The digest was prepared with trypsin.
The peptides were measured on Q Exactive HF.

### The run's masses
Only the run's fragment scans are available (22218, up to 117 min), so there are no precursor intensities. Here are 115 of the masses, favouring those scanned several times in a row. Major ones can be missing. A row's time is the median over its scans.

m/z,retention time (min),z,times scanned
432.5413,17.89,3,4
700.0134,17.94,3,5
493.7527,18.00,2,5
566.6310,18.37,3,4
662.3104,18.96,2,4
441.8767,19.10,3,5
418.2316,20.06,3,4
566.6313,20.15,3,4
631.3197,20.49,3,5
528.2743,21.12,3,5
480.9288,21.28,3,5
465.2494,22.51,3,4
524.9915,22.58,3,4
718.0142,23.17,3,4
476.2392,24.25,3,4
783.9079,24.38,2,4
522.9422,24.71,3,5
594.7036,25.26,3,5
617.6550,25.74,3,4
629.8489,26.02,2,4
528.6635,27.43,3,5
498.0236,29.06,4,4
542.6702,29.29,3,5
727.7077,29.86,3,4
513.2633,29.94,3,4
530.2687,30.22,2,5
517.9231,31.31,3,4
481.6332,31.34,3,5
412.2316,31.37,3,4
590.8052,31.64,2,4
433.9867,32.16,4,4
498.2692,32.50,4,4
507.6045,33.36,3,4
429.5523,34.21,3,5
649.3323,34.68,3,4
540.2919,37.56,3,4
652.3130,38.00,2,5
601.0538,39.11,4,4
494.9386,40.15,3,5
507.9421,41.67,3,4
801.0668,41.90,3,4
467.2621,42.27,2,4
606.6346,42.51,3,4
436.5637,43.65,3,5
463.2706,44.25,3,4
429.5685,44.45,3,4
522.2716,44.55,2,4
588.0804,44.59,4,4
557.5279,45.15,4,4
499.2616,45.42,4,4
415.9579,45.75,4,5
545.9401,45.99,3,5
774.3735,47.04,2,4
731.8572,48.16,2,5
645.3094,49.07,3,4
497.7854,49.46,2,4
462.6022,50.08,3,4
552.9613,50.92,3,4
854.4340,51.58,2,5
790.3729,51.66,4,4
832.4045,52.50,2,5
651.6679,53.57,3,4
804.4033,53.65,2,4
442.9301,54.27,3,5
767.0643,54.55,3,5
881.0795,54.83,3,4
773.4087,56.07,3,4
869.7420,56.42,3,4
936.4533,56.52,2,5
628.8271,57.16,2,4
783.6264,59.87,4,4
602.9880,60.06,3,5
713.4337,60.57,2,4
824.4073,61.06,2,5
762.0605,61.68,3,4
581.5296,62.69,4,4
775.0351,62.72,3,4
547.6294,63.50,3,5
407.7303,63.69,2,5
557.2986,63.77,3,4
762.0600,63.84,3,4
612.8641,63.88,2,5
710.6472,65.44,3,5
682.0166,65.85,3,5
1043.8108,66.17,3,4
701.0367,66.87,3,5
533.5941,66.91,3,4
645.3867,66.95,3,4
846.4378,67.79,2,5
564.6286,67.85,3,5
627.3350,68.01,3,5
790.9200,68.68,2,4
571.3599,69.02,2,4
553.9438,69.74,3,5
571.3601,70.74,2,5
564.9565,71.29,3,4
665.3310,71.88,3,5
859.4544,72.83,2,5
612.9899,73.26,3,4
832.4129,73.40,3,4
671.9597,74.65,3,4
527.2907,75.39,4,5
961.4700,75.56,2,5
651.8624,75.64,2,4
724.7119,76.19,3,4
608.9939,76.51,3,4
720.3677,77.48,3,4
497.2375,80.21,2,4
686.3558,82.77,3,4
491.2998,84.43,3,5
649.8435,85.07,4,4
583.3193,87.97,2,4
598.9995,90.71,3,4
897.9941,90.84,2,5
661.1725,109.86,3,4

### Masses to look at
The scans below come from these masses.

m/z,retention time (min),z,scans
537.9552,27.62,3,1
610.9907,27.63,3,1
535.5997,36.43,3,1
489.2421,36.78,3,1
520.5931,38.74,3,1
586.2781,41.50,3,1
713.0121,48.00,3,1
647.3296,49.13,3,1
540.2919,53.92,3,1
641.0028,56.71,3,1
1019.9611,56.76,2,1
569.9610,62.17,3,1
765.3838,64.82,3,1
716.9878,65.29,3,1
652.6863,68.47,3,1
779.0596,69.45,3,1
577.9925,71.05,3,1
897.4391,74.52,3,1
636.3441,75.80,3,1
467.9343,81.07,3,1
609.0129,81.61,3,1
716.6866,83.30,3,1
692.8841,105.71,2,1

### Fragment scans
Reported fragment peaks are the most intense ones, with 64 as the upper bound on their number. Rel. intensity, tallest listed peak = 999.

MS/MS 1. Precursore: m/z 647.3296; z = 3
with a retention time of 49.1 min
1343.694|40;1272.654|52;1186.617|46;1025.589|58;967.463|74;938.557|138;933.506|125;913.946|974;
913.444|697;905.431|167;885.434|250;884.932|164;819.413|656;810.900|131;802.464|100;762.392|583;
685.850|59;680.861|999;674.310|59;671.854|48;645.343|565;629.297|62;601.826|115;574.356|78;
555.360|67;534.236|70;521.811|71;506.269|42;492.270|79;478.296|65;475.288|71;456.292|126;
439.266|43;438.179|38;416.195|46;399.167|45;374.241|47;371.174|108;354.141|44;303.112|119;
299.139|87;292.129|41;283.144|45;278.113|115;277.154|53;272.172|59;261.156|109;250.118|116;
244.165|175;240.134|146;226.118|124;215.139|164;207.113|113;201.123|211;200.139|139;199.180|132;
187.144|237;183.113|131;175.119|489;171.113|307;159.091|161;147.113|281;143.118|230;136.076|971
Plausible peptides: {"IGMNYASC[Carbamidomethyl]SPFRVPIAR at M+1": "99%"}
Annotation: y12 2+ (680.86); y16 2+ isotope (913.95); imm Y (136.08); y16 2+ (913.44); y14 2+ (819.41); y13 2+ (762.39); y11 2+ (645.34); y1 (175.12); b2 (171.11); y15 2+ isotope (885.43); a2 (143.12); y15 2+ (884.93); y8-NH3 (938.56); y14-NH3 2+ (810.90); y4 (456.29); internal GMN (303.11); internal NY-CO (250.12); y10 2+ (601.83); internal NY (278.11); y9 2+ (521.81); y5 (555.36); y8 2+ (478.30); y9-NH3 (1025.59); y11-NH3 (1272.65); y12-H2O 2+ (671.85); b4 (416.20); b4-NH3 (399.17); y4-NH3 (439.27); y12-NH3 (1343.69)

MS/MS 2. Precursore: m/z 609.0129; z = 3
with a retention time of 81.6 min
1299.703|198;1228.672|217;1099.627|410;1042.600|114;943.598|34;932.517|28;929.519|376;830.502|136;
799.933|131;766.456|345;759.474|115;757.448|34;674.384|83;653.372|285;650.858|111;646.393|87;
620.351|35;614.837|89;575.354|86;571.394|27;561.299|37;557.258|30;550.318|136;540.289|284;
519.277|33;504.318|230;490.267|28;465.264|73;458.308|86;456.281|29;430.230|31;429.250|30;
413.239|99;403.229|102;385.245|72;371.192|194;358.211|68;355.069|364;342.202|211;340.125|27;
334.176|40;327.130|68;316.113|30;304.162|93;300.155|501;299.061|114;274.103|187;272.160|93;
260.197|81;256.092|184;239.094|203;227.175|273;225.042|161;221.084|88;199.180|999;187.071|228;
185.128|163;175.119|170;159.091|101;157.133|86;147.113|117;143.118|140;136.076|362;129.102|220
Plausible peptides: {"LIDALAEGLYLLHVER": "99%"}
Annotation: a2 (199.18); internal IDA (300.16); y9 (1099.63); y7 (929.52); imm Y (136.08); y6 (766.46); y5 (653.37); y4 (540.29); b2 (227.18); internal DA (187.07); y10 (1228.67); b3 (342.20); y11 (1299.70); internal DALA (371.19); y1 (175.12); internal AL (185.13); y9 2+ (550.32); y14 2+ (799.93); y8 (1042.60); y3 (403.23); b4 (413.24); y2 (304.16); y10 2+ (614.84); internal AL-CO (157.13); y7 2+ (465.26); a4 (385.25); internal GLY (334.18)

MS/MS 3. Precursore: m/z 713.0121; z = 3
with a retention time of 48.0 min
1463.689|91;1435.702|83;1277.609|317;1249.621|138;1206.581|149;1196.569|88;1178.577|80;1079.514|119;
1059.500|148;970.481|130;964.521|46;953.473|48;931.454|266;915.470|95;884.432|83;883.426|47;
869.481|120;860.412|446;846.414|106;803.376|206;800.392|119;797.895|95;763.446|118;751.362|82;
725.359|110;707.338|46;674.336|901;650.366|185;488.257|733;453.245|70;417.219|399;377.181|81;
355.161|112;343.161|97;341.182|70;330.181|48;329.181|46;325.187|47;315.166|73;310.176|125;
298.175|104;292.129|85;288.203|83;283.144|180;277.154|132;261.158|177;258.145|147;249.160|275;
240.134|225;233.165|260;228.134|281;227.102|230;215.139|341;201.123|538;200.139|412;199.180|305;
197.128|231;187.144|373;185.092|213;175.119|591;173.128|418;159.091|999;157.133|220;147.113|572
Plausible peptides: {"LTGRDQETTGFAWWAGNAR": "99%"}
Annotation: imm W (159.09); y6 (674.34); y5 (488.26); y1 (175.12); y7 (860.41); y4 (417.22); a2 (187.14); b2 (215.14); b12 (1277.61); y8 (931.45); b2-H2O (197.13); b11 (1206.58); b10 (1059.50); a12 (1249.62); b7 (800.39); b13 (1463.69); a13 (1435.70); internal TGFA (377.18); a11 (1178.58); b8-H2O (883.43); precursor-NH3 3+ (707.34)

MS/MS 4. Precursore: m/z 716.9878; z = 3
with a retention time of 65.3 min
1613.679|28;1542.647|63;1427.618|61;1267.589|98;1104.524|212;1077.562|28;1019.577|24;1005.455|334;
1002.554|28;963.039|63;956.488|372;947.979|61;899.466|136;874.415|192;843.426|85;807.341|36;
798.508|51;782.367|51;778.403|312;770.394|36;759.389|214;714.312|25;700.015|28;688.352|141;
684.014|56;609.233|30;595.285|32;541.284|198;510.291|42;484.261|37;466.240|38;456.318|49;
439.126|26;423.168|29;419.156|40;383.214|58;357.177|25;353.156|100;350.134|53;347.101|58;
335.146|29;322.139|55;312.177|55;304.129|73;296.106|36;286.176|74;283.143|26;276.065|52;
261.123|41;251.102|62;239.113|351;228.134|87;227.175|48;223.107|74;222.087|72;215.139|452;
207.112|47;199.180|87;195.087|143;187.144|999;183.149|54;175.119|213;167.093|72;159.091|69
Plausible peptides: {"TLASYADC[Carbamidomethyl]YVMDAFGTAHR": "99%"}
Annotation: a2 (187.14); b2 (215.14); y9 (1005.46); y7 (759.39); y1 (175.12); y10 (1104.52); y5 (541.28); y8 (874.42); y6 (688.35); y11 (1267.59); internal SY-CO (223.11); b3 (286.18); internal ASY-H2O (304.13); y13 (1542.65); internal SY (251.10); y12 (1427.62); y3 (383.21); internal ADC[Carbamidomethyl] (347.10); internal ASY (322.14); y2 (312.18); internal YAD (350.13); internal DC[Carbamidomethyl] (276.07); y4 (484.26); y14 2+ (807.34); internal C[Carbamidomethyl]YV (423.17); y14 (1613.68); internal DC[Carbamidomethyl]Y (439.13); y12 2+ (714.31)

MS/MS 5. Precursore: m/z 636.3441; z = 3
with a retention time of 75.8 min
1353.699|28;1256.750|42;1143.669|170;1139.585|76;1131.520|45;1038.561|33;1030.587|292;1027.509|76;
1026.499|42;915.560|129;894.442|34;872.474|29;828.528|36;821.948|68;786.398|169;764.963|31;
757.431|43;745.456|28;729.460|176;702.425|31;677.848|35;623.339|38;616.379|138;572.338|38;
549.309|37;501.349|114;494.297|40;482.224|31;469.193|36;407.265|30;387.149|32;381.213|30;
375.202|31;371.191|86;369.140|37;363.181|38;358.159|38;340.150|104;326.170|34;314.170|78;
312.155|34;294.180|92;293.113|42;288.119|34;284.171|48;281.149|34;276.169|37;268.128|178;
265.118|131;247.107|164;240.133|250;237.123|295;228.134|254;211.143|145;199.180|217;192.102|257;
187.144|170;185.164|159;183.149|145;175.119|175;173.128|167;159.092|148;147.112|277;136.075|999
Plausible peptides: {"YTEGAELIDSVLDVVRK": "99%"}
Annotation: imm Y (136.08); a2 (237.12); y9 (1030.59); y1 (147.11); y6 (729.46); y10 (1143.67); b2-H2O (247.11); y5 (616.38); b2 (265.12); y8 (915.56); y4 (501.35); internal GAEL (371.19); internal AEL (314.17); y15 2+ (821.95); y14 2+ (757.43); y11 (1256.75); y10 2+ (572.34); y7 (828.53); internal TEG (288.12); internal EGAE (387.15); y16 2+ (872.47)

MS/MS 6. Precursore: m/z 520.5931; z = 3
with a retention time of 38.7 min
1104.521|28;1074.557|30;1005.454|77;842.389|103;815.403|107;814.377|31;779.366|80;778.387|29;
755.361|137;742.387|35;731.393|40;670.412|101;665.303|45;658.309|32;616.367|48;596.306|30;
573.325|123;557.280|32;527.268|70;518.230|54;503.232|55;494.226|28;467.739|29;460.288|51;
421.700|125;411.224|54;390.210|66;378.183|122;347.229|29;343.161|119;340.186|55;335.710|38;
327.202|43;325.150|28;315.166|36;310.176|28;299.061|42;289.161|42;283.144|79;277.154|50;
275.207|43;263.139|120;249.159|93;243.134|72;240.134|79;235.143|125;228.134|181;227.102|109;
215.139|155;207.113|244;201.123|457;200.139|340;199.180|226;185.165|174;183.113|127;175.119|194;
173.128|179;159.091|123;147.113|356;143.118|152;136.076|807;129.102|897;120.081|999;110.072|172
Plausible peptides: {"DLNIVYSPMHGTGR": "98%"}
Annotation: imm Y (136.08); a2 (201.12); y1 (175.12); imm H (110.07); y7 (755.36); y8 2+ (421.70); y7 2+ (378.18); b3 (343.16); y8 (842.39); y9 (1005.45); y5 (527.27); y4 (390.21); y9 2+ (503.23); internal NIV (327.20); a3 (315.17); y6 (658.31); y9-H2O 2+ (494.23); b3-H2O (325.15); y10 (1104.52)

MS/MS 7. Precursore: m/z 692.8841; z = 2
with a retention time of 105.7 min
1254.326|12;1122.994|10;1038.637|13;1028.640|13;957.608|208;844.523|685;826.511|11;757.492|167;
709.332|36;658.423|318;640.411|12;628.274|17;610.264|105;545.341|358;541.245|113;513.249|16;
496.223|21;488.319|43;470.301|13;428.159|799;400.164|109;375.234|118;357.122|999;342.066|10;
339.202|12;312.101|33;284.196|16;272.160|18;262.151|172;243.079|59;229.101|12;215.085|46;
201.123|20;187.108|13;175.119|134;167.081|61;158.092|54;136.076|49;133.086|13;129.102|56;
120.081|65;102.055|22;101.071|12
Plausible peptides: {"[Gln->pyro-Glu]-QMNALSVLGLLSR": "99%"}
Annotation: b3 (357.12); b4 (428.16); y8 (844.52); y5 (545.34); y6 (658.42); y9 (957.61); y2 (262.15); y7 (757.49); y1 (175.12); y3 (375.23); b5 (541.25); a4 (400.16); b6-H2O (610.26); b2 (243.08); y1-NH3 (158.09); a2 (215.09); y4 (488.32); b7-H2O (709.33); internal LS (201.12); internal ALS (272.16); b6 (628.27); internal LGL (284.20); a5 (513.25); internal SV (187.11); y10 (1028.64); y6-H2O (640.41); imm Q (101.07); y8-H2O (826.51)

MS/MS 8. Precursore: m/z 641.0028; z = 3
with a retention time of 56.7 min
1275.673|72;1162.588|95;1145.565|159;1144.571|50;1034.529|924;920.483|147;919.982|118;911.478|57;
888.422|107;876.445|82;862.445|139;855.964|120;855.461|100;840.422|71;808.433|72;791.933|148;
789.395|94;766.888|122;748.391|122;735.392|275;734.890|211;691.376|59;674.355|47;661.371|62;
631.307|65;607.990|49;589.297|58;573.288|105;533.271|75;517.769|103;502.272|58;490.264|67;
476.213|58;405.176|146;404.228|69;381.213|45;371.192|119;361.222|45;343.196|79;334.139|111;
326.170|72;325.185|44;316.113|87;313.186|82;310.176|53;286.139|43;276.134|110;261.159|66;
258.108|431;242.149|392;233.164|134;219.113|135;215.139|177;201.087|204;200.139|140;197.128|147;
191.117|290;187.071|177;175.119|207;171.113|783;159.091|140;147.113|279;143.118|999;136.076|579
Plausible peptides: {"AVAFGEALQPEFKEWAK": "99%"}
Annotation: a2 (143.12); y8 (1034.53); b2 (171.11); internal GEA (258.11); b3 (242.15); internal AF-CO (191.12); y1 (147.11); internal EA (201.09); internal GE (187.07); y9-NH3 (1145.57); internal AFGE (405.18); y2-H2O (200.14); imm W (159.09); internal AF (219.11); y13 2+ (766.89); internal GEAL (371.19); internal FGE (334.14); internal AFG (276.13); y9-NH3 2+ (573.29); y8 2+ (517.77); y9 (1162.59); internal ALQ (313.19); y4 (533.27); y10 (1275.67); y6 (808.43); y14 2+ (840.42); y3 (404.23); internal PEFKE (631.31); y5 (661.37); y9-H2O (1144.57)

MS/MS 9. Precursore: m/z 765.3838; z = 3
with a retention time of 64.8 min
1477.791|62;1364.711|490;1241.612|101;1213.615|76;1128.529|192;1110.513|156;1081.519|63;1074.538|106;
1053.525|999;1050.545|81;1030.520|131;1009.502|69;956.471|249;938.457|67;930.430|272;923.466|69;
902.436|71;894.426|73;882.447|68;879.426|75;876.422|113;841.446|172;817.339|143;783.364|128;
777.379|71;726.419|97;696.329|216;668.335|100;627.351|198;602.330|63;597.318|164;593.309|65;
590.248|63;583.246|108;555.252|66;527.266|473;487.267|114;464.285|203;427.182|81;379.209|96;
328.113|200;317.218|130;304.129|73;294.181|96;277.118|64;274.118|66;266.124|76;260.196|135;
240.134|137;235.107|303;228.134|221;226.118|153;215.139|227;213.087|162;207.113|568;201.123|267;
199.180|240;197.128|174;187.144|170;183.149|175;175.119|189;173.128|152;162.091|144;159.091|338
Plausible peptides: {"FSSTEGAHLPTIPDDVYFGLK": "99%"}
Annotation: y9 (1053.53); a2 (207.11); y12 (1364.71); y9 2+ (527.27); b2 (235.11); b9 (930.43); y8 (956.47); internal TI (215.14); y4 (464.29); internal PDD (328.11); y5 (627.35); b11 (1128.53); internal TI-H2O (197.13); y7 (841.45); internal TI-CO (187.14); internal PD (213.09); b11-H2O (1110.51); b8 (817.34); y2 (260.20); y19 2+ (1030.52); y3 (317.22); b12 (1241.61); y6 (726.42); internal GAHL (379.21); internal PDDV (427.18); a12 (1213.62); internal GAH (266.12); b3-H2O (304.13); a9 (902.44); y8-H2O (938.46); internal PDDVY (590.25); y13 (1477.79)

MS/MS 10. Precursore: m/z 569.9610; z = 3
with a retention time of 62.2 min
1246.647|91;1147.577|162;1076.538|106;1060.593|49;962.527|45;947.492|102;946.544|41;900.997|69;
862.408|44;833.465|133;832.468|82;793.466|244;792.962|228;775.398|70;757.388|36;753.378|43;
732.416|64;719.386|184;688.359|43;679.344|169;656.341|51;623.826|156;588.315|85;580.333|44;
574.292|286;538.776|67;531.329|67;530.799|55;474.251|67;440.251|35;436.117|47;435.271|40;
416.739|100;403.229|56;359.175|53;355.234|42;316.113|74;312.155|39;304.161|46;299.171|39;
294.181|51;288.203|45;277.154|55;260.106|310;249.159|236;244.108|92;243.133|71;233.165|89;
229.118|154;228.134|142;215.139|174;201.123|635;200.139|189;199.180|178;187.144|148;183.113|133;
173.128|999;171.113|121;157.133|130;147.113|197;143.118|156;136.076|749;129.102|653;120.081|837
Plausible peptides: {"SLMQVAEDLGMKVER at M+2": "99%"}
Annotation: a2 (173.13); b2 (201.12); y10 2+ (574.29); y6 (719.39); y12-NH3 2+ (679.34); y10 (1147.58); y11 2+ (623.83); y7 isotope (833.47); b2-H2O (183.11); y9 (1076.54); y8 (947.49); y7 2+ (416.74); y11 (1246.65); y7 (832.47); internal AED (316.11); y9 2+ (538.78); y4 (531.33); y8 2+ (474.25); y3 (403.23); internal MQV (359.18); y2 (304.16); y13 2+ (753.38); internal QVA (299.17)

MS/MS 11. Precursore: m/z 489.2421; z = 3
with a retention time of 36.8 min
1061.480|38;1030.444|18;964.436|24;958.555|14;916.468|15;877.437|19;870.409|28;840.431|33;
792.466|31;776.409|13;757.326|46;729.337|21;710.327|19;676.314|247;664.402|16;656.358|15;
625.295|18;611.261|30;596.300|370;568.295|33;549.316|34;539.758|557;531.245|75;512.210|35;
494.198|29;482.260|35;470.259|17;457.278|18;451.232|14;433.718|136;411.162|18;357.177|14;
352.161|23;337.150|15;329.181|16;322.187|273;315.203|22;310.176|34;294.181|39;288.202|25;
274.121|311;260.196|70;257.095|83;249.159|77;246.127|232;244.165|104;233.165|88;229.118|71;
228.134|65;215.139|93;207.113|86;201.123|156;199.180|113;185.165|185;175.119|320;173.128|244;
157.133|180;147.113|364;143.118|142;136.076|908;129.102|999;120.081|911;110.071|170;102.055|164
Plausible peptides: {"LC[Carbamidomethyl]IPDRVC[Carbamidomethyl]EFR at M+1": "99%"}
Annotation: imm F (120.08); y8 2+ (539.76); y9 2+ (596.30); y1 (175.12); b2 (274.12); y2 (322.19); y10 2+ (676.31); a2 (246.13); imm E (102.06); y6 2+ (433.72); y8-NH3 2+ (531.25); internal PDRVC[Carbamidomethyl]E (757.33); y8-NH3 (1061.48); y4 (611.26); y7-NH3 (964.44); y5 (710.33); y3 (451.23)

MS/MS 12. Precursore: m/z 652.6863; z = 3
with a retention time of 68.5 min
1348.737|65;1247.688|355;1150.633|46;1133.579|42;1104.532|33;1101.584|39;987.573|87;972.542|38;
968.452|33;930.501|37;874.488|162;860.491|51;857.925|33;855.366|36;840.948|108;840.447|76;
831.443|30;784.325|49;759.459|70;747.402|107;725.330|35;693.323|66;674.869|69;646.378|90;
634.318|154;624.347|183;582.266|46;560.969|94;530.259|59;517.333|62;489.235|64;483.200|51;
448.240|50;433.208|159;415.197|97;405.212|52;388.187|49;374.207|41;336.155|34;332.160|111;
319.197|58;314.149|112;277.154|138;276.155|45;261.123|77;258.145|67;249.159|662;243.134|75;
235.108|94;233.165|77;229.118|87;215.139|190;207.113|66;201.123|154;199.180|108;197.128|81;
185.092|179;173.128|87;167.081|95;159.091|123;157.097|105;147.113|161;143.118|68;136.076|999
Plausible peptides: no confident match

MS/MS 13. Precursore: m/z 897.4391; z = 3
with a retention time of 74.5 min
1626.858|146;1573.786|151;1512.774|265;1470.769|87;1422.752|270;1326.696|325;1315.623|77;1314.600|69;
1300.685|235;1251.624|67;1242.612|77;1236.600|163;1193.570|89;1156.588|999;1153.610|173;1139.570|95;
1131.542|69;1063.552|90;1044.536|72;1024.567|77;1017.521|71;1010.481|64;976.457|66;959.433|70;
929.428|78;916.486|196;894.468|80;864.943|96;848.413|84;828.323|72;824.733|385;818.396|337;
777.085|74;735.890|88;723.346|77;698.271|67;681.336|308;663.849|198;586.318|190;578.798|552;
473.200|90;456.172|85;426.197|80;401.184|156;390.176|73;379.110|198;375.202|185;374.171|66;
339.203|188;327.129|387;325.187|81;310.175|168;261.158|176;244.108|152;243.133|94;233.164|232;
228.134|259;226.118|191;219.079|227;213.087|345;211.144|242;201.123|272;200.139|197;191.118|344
Plausible peptides: {"FAPDNEQNFLWGLPLQHGWQYK at M+2": "75%", "FAPDNEQN[Deamidated]FLWGLPLQHGWQYK at M+1": "5%", "FAPDN[Deamidated]EQNFLWGLPLQHGWQYK at M+1": "5%"}
Either deamidation, or the instrument picked a heavier isotope.
Annotation under the best match: y9 (1156.59); y9 2+ (578.80); internal PDN (327.13); a2 (191.12); y6 (818.40); y11 (1326.70); y5 (681.34); y12 (1512.77); y11 2+ (663.85); internal PLQ (339.20); internal NFL (375.20); y2 (310.18); y6-NH3 2+ (401.18); y9-NH3 (1139.57); internal PDNE (456.17); y7-NH3 (929.43); internal QNF (390.18); internal PDNEQN (698.27)

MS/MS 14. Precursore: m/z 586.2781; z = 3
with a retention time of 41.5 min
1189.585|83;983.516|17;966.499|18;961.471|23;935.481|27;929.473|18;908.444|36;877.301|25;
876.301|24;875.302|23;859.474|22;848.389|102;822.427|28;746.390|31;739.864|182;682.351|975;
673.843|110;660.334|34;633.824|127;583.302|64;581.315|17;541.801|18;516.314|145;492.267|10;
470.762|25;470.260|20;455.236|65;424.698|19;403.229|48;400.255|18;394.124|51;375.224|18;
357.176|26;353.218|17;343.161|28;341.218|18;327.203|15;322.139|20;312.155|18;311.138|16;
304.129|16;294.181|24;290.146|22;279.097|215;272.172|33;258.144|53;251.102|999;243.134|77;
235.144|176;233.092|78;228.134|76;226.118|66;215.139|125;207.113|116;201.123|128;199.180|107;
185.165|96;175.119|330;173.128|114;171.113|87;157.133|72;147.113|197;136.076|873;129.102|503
Plausible peptides: {"DYDPTTRYNDLLDR": "99%"}
Annotation: a2 (251.10); y11 2+ (682.35); imm Y (136.08); y1 (175.12); b2 (279.10); y12 2+ (739.86); y4 (516.31); y10 2+ (633.82); y11-NH3 2+ (673.84); y11 3+ (455.24); y9 2+ (583.30); b3 (394.12); y3 (403.23); y7 (908.44); internal NDL (343.16); y2 (290.15)

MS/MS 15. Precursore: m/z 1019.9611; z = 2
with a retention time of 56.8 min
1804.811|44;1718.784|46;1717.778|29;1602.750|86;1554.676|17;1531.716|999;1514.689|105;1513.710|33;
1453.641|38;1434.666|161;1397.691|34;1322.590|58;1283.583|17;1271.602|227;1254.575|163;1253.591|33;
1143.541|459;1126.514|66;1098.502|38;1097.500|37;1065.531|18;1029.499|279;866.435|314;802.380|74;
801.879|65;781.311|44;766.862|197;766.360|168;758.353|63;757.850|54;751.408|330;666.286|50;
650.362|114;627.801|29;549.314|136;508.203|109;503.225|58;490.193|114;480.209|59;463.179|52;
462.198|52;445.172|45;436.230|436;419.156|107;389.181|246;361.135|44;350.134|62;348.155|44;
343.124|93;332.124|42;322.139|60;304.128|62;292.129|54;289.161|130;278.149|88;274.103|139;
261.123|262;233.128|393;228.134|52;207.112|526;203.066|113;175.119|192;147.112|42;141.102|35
Plausible peptides: unassigned

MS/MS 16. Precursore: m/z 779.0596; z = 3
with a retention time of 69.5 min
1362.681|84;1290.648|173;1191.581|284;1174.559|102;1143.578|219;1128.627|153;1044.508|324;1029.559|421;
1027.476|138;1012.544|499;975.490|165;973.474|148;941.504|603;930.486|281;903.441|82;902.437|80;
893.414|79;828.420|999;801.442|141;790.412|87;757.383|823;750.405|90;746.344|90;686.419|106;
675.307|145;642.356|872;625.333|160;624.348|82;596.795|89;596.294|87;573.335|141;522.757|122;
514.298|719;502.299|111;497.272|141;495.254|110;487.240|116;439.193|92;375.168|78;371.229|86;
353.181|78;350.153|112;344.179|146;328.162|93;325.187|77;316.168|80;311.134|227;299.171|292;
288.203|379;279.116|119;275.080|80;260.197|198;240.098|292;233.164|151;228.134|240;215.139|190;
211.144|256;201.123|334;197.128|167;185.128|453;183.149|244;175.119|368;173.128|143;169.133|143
Plausible peptides: {"ALNPYTQNAAFMALADQPEIR at M+1": "99%"}
Annotation: y7 (828.42); y5 (642.36); y6 (757.38); y4 (514.30); y8 (941.50); y9 (1012.54); b2 (185.13); y2 (288.20); y1 (175.12); b10 (1044.51); b3 (299.17); b11 (1191.58); internal LN (228.13); y10 (1143.58); y11 (1290.65); y5-NH3 (625.33); b9 (973.47); internal PYTQNA (675.31); y4-NH3 (497.27); b10-NH3 (1027.48); internal FM (279.12); internal AFM (350.15); b11-NH3 (1174.56); y5-H2O (624.35); b8 isotope (903.44); b8 (902.44); internal MAL (316.17); internal NPY (375.17); internal LNP (325.19)

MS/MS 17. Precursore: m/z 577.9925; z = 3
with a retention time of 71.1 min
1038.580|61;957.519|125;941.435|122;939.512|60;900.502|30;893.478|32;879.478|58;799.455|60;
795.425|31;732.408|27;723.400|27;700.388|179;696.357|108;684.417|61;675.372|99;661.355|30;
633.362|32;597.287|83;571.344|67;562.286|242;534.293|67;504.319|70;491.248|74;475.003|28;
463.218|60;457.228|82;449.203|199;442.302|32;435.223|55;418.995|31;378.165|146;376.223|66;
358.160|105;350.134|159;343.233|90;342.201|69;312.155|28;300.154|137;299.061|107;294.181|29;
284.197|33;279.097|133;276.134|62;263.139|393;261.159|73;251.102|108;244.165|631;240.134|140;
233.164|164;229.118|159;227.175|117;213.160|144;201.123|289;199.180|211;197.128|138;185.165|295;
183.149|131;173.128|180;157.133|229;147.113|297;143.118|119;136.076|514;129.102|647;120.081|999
Plausible peptides: {"IADYVIVGTVEEVVPK at M+1": "98%"}
Annotation: y1-H2O (129.10); y2 (244.17); imm Y (136.08); y1 (147.11); b5 (562.29); a2 (157.13); internal ADYV (449.20); y6 (700.39); internal ADY (350.13); internal DYV (378.17); b3 (300.15); y9 (957.52); internal VEE (358.16); b6 (675.37); y3 (343.23); internal VEEV (457.23); internal DYVI (491.25); y5 (571.34); a5 (534.29); internal YVI (376.22); y10-H2O (1038.58); y7 (799.46); b4 (463.22); y9-H2O (939.51); a4 (435.22); y4 (442.30); y8 (900.50)

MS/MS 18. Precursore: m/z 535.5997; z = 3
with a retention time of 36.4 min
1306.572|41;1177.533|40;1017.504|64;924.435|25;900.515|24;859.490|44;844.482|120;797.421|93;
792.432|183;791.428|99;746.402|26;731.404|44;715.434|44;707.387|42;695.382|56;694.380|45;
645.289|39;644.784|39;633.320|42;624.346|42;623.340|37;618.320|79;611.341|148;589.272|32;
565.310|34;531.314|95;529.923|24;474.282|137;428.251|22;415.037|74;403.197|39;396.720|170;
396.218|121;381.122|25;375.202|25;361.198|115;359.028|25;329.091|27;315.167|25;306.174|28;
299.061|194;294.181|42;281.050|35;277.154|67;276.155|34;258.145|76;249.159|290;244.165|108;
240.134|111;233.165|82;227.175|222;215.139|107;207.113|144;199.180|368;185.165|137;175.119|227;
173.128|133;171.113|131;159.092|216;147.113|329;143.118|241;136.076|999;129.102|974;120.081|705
Plausible peptides: {"KAVEC[Carbamidomethyl]GYWHLWR": "99%"}
Annotation: imm Y (136.08); y1 (175.12); imm W (159.09); y4 (611.34); y3 (474.28); y2 (361.20); y5 (797.42); y7 (1017.50); y9 (1306.57); y8 (1177.53); y9-H2O 2+ isotope (645.29); y9-H2O 2+ (644.78); y8 2+ (589.27); y4 2+ (306.17); internal C[Carbamidomethyl]GY (381.12); precursor-NH3 3+ (529.92); b4 (428.25)

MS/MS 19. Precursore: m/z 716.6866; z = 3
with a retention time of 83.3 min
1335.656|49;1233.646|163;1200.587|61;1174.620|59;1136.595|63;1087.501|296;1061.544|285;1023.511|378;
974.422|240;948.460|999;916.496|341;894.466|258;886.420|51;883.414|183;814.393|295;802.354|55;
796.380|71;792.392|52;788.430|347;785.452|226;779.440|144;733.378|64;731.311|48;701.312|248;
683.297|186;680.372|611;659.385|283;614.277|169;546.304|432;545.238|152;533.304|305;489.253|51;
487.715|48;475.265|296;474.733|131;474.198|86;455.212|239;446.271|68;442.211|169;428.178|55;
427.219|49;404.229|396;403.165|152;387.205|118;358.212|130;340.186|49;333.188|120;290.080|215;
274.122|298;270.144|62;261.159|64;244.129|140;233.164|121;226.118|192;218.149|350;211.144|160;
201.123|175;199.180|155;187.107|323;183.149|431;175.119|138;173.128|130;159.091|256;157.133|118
Plausible peptides: {"DKDSPASIC[Carbamidomethyl]LIC[Carbamidomethyl]EIAAWAK": "99%"}
Annotation: y8 (948.46); y5 (546.30); y3 (404.23); y2 (218.15); y7 (788.43); internal IC[Carbamidomethyl] (274.12); b10 (1087.50); y4 (475.27); b8 (814.39); y9 (1061.54); y6 (659.39); imm W (159.09); b7 (701.31); b9 (974.42); internal C[Carbamidomethyl]E (290.08); b2-H2O (226.12); b7-H2O (683.30); y2-NH3 (201.12); b6 (614.28); internal IC[Carbamidomethyl]E (403.17); b2 (244.13); y8 2+ (474.73); y3-NH3 (387.21); internal C[Carbamidomethyl]EIA (474.20); b8-H2O (796.38); b11 (1200.59); y10 (1174.62); b4-H2O (428.18); b9 2+ (487.72)

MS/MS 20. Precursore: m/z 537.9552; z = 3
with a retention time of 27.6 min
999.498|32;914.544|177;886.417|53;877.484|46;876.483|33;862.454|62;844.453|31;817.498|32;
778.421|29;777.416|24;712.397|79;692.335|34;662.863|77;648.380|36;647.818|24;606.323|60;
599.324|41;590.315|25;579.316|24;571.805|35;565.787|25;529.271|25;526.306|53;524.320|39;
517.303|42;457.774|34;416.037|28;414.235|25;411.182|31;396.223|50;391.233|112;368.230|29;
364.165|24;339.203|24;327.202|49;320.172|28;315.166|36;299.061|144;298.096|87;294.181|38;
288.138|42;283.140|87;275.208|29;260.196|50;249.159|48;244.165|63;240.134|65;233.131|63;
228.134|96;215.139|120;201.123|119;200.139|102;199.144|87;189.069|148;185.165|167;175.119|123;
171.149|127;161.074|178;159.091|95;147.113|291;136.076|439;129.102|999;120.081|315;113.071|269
Plausible peptides: {"GMVLC[Carbamidomethyl]HPGQIKPFK": "99%"}
Annotation: y1-H2O (129.10); imm F (120.08); y1 (147.11); a2 (161.07); y8 (914.54); b2 (189.07); y3 (391.23); internal PGQ (283.14); y12 2+ (712.40); y11 2+ (662.86); y10 2+ (606.32); y9 2+ (526.31); internal PGQI (396.22); b3 (288.14); internal PGQIK (524.32); y2 (294.18); y8 2+ (457.77); y7 (817.50); internal LC[Carbamidomethyl]H (411.18)

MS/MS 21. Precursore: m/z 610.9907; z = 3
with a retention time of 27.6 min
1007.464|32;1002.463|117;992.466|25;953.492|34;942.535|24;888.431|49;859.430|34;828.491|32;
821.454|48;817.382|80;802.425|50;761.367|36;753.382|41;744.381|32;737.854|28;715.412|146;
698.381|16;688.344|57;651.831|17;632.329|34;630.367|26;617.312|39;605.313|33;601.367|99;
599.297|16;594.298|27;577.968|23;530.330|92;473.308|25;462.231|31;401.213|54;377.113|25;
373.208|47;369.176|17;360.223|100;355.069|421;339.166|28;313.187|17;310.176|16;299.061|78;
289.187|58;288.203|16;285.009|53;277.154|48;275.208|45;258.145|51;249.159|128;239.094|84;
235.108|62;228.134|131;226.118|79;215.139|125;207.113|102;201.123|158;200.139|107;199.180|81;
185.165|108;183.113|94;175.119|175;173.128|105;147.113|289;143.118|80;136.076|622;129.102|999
Plausible peptides: {"KMGAQTAEANINAGIAAAK at M+1": "99%"}
Annotation: y1-H2O (129.10); y1 (147.11); y2-NH3 (201.12); y8 (715.41); b10 (1002.46); y2-H2O (200.14); y4 (360.22); y7 (601.37); y6 (530.33); b8 (817.38); y3 (289.19); b7 (688.34); b9 (888.43); b6 (617.31); y9 (828.49); y5 (473.31); y10 (942.54); internal AGIA (313.19); b6-H2O (599.30); y8-NH3 (698.38)

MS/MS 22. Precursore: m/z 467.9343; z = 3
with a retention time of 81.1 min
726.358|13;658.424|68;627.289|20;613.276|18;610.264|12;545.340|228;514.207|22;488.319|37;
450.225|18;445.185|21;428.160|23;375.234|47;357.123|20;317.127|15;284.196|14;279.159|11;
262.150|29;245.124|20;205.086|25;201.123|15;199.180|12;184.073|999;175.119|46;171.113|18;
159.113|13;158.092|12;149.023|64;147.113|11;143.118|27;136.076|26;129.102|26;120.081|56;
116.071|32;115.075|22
Against scan 7, this peptide measures about 17.03 Da heavier. The peaks in common include that scan's y1, y2, y3, y4, y5 and y6. Moved by the same mass: scan 7's b4 to 445.19.
Plausible peptides: {"QMNALSVLGLLSR": "99%"}
Annotation: y5 (545.34); y6 (658.42); y3 (375.23); y1 (175.12); y4 (488.32); y2 (262.15); b4-NH3 (428.16); b4 (445.19); b3-NH3 (357.12); b6-H2O (627.29); y2-NH3 (245.12); internal MNA (317.13); internal LGL (284.20); b7-H2O (726.36); y1-NH3 (158.09)

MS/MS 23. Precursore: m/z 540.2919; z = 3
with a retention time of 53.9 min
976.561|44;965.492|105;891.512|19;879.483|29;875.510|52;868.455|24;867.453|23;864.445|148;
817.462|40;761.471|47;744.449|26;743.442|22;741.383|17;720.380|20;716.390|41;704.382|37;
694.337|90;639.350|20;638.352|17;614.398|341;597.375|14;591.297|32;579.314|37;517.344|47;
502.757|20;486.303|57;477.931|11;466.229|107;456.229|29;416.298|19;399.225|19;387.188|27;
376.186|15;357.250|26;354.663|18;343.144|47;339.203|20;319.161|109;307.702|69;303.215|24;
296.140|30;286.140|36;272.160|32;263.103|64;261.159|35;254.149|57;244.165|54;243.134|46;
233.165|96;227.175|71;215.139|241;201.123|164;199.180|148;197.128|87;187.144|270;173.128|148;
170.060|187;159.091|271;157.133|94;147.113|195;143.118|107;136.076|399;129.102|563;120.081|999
Plausible peptides: {"WPGGMLTNFPTIRK at M+1": "99%"}
Annotation: imm F (120.08); y1-H2O (129.10); y5 (614.40); imm W (159.09); y1 (147.11); y5 2+ (307.70); y7 (875.51); y6 (761.47); internal PGGM (343.14); y4 (517.34); y8 (976.56); y13 2+ (716.39); internal PGGML (456.23); y2 (303.22); y11 2+ (639.35); y3 (416.30); y5-NH3 (597.38); y13 3+ (477.93)

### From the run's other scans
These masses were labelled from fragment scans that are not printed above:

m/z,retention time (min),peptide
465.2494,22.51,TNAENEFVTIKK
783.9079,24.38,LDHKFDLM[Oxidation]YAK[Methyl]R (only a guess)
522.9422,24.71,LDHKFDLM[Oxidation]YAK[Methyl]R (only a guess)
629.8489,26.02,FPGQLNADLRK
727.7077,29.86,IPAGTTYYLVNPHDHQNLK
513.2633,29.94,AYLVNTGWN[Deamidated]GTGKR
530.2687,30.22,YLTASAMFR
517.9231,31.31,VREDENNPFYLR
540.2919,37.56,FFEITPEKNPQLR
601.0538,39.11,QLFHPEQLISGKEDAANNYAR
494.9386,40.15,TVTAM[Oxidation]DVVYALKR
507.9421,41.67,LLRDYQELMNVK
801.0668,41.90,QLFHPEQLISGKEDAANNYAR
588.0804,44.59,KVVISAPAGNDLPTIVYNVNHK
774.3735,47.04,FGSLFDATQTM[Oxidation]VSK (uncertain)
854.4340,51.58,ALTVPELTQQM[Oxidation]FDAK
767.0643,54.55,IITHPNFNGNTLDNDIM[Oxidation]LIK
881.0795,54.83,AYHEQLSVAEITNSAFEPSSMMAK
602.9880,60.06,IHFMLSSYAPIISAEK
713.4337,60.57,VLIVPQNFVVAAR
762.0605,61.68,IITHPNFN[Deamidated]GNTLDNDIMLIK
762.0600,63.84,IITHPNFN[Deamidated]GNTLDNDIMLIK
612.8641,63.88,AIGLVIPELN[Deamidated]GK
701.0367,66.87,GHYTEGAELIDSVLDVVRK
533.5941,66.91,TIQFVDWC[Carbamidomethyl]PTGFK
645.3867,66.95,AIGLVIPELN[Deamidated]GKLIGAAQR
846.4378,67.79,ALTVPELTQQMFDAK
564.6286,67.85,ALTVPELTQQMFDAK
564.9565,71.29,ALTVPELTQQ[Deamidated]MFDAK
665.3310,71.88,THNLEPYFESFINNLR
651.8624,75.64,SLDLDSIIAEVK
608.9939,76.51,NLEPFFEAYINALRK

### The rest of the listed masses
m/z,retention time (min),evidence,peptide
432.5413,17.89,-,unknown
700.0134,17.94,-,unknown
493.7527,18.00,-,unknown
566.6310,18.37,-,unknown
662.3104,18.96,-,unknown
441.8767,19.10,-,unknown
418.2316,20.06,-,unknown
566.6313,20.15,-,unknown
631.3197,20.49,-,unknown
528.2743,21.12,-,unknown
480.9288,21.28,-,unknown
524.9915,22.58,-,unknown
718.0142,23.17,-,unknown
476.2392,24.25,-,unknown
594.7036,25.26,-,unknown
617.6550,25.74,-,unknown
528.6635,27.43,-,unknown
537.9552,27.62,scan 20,GMVLC[Carbamidomethyl]HPGQIKPFK
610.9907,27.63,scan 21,KMGAQTAEANINAGIAAAK at M+1
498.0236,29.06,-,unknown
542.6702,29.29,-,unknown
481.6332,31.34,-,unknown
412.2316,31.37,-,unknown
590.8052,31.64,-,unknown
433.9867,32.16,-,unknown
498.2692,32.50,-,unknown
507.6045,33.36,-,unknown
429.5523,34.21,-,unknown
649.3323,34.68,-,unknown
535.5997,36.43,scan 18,KAVEC[Carbamidomethyl]GYWHLWR
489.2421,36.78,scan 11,LC[Carbamidomethyl]IPDRVC[Carbamidomethyl]EFR at M+1
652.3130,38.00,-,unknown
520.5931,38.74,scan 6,DLNIVYSPMHGTGR
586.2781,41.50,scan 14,DYDPTTRYNDLLDR
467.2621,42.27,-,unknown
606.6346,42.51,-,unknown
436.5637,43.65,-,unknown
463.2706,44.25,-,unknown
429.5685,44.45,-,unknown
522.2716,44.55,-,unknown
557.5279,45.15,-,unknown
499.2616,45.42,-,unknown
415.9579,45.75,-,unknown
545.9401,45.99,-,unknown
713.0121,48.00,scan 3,LTGRDQETTGFAWWAGNAR
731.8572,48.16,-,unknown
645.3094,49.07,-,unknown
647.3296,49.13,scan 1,IGMNYASC[Carbamidomethyl]SPFRVPIAR at M+1
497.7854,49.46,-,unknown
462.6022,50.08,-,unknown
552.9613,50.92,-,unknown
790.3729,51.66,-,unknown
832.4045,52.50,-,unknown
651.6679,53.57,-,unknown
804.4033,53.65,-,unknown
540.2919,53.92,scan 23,WPGGMLTNFPTIRK at M+1
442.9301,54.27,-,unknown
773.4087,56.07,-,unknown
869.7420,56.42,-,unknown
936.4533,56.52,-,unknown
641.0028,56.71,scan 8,AVAFGEALQPEFKEWAK
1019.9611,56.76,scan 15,unknown
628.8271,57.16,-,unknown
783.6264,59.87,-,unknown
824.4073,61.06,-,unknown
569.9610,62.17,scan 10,SLMQVAEDLGMKVER at M+2
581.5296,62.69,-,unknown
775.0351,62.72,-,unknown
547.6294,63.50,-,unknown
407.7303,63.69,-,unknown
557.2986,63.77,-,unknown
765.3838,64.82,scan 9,FSSTEGAHLPTIPDDVYFGLK
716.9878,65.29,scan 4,TLASYADC[Carbamidomethyl]YVMDAFGTAHR
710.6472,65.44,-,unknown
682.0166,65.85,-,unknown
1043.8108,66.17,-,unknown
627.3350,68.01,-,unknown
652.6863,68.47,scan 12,unknown
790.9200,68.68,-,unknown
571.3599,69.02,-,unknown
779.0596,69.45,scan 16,ALNPYTQNAAFMALADQPEIR at M+1
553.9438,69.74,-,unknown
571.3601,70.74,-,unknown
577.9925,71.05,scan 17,IADYVIVGTVEEVVPK at M+1
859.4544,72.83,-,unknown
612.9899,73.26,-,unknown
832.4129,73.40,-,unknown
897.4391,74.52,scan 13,FAPDNEQNFLWGLPLQHGWQYK at M+2 (uncertain)
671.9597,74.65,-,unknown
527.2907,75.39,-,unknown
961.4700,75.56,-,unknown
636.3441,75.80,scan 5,YTEGAELIDSVLDVVRK
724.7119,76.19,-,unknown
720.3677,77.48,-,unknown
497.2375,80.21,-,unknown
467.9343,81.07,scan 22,QMNALSVLGLLSR
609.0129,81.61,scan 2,LIDALAEGLYLLHVER
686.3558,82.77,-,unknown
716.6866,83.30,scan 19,DKDSPASIC[Carbamidomethyl]LIC[Carbamidomethyl]EIAAWAK
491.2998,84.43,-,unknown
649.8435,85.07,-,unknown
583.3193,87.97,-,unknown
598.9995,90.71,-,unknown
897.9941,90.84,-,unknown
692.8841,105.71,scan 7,[Gln->pyro-Glu]-QMNALSVLGLLSR
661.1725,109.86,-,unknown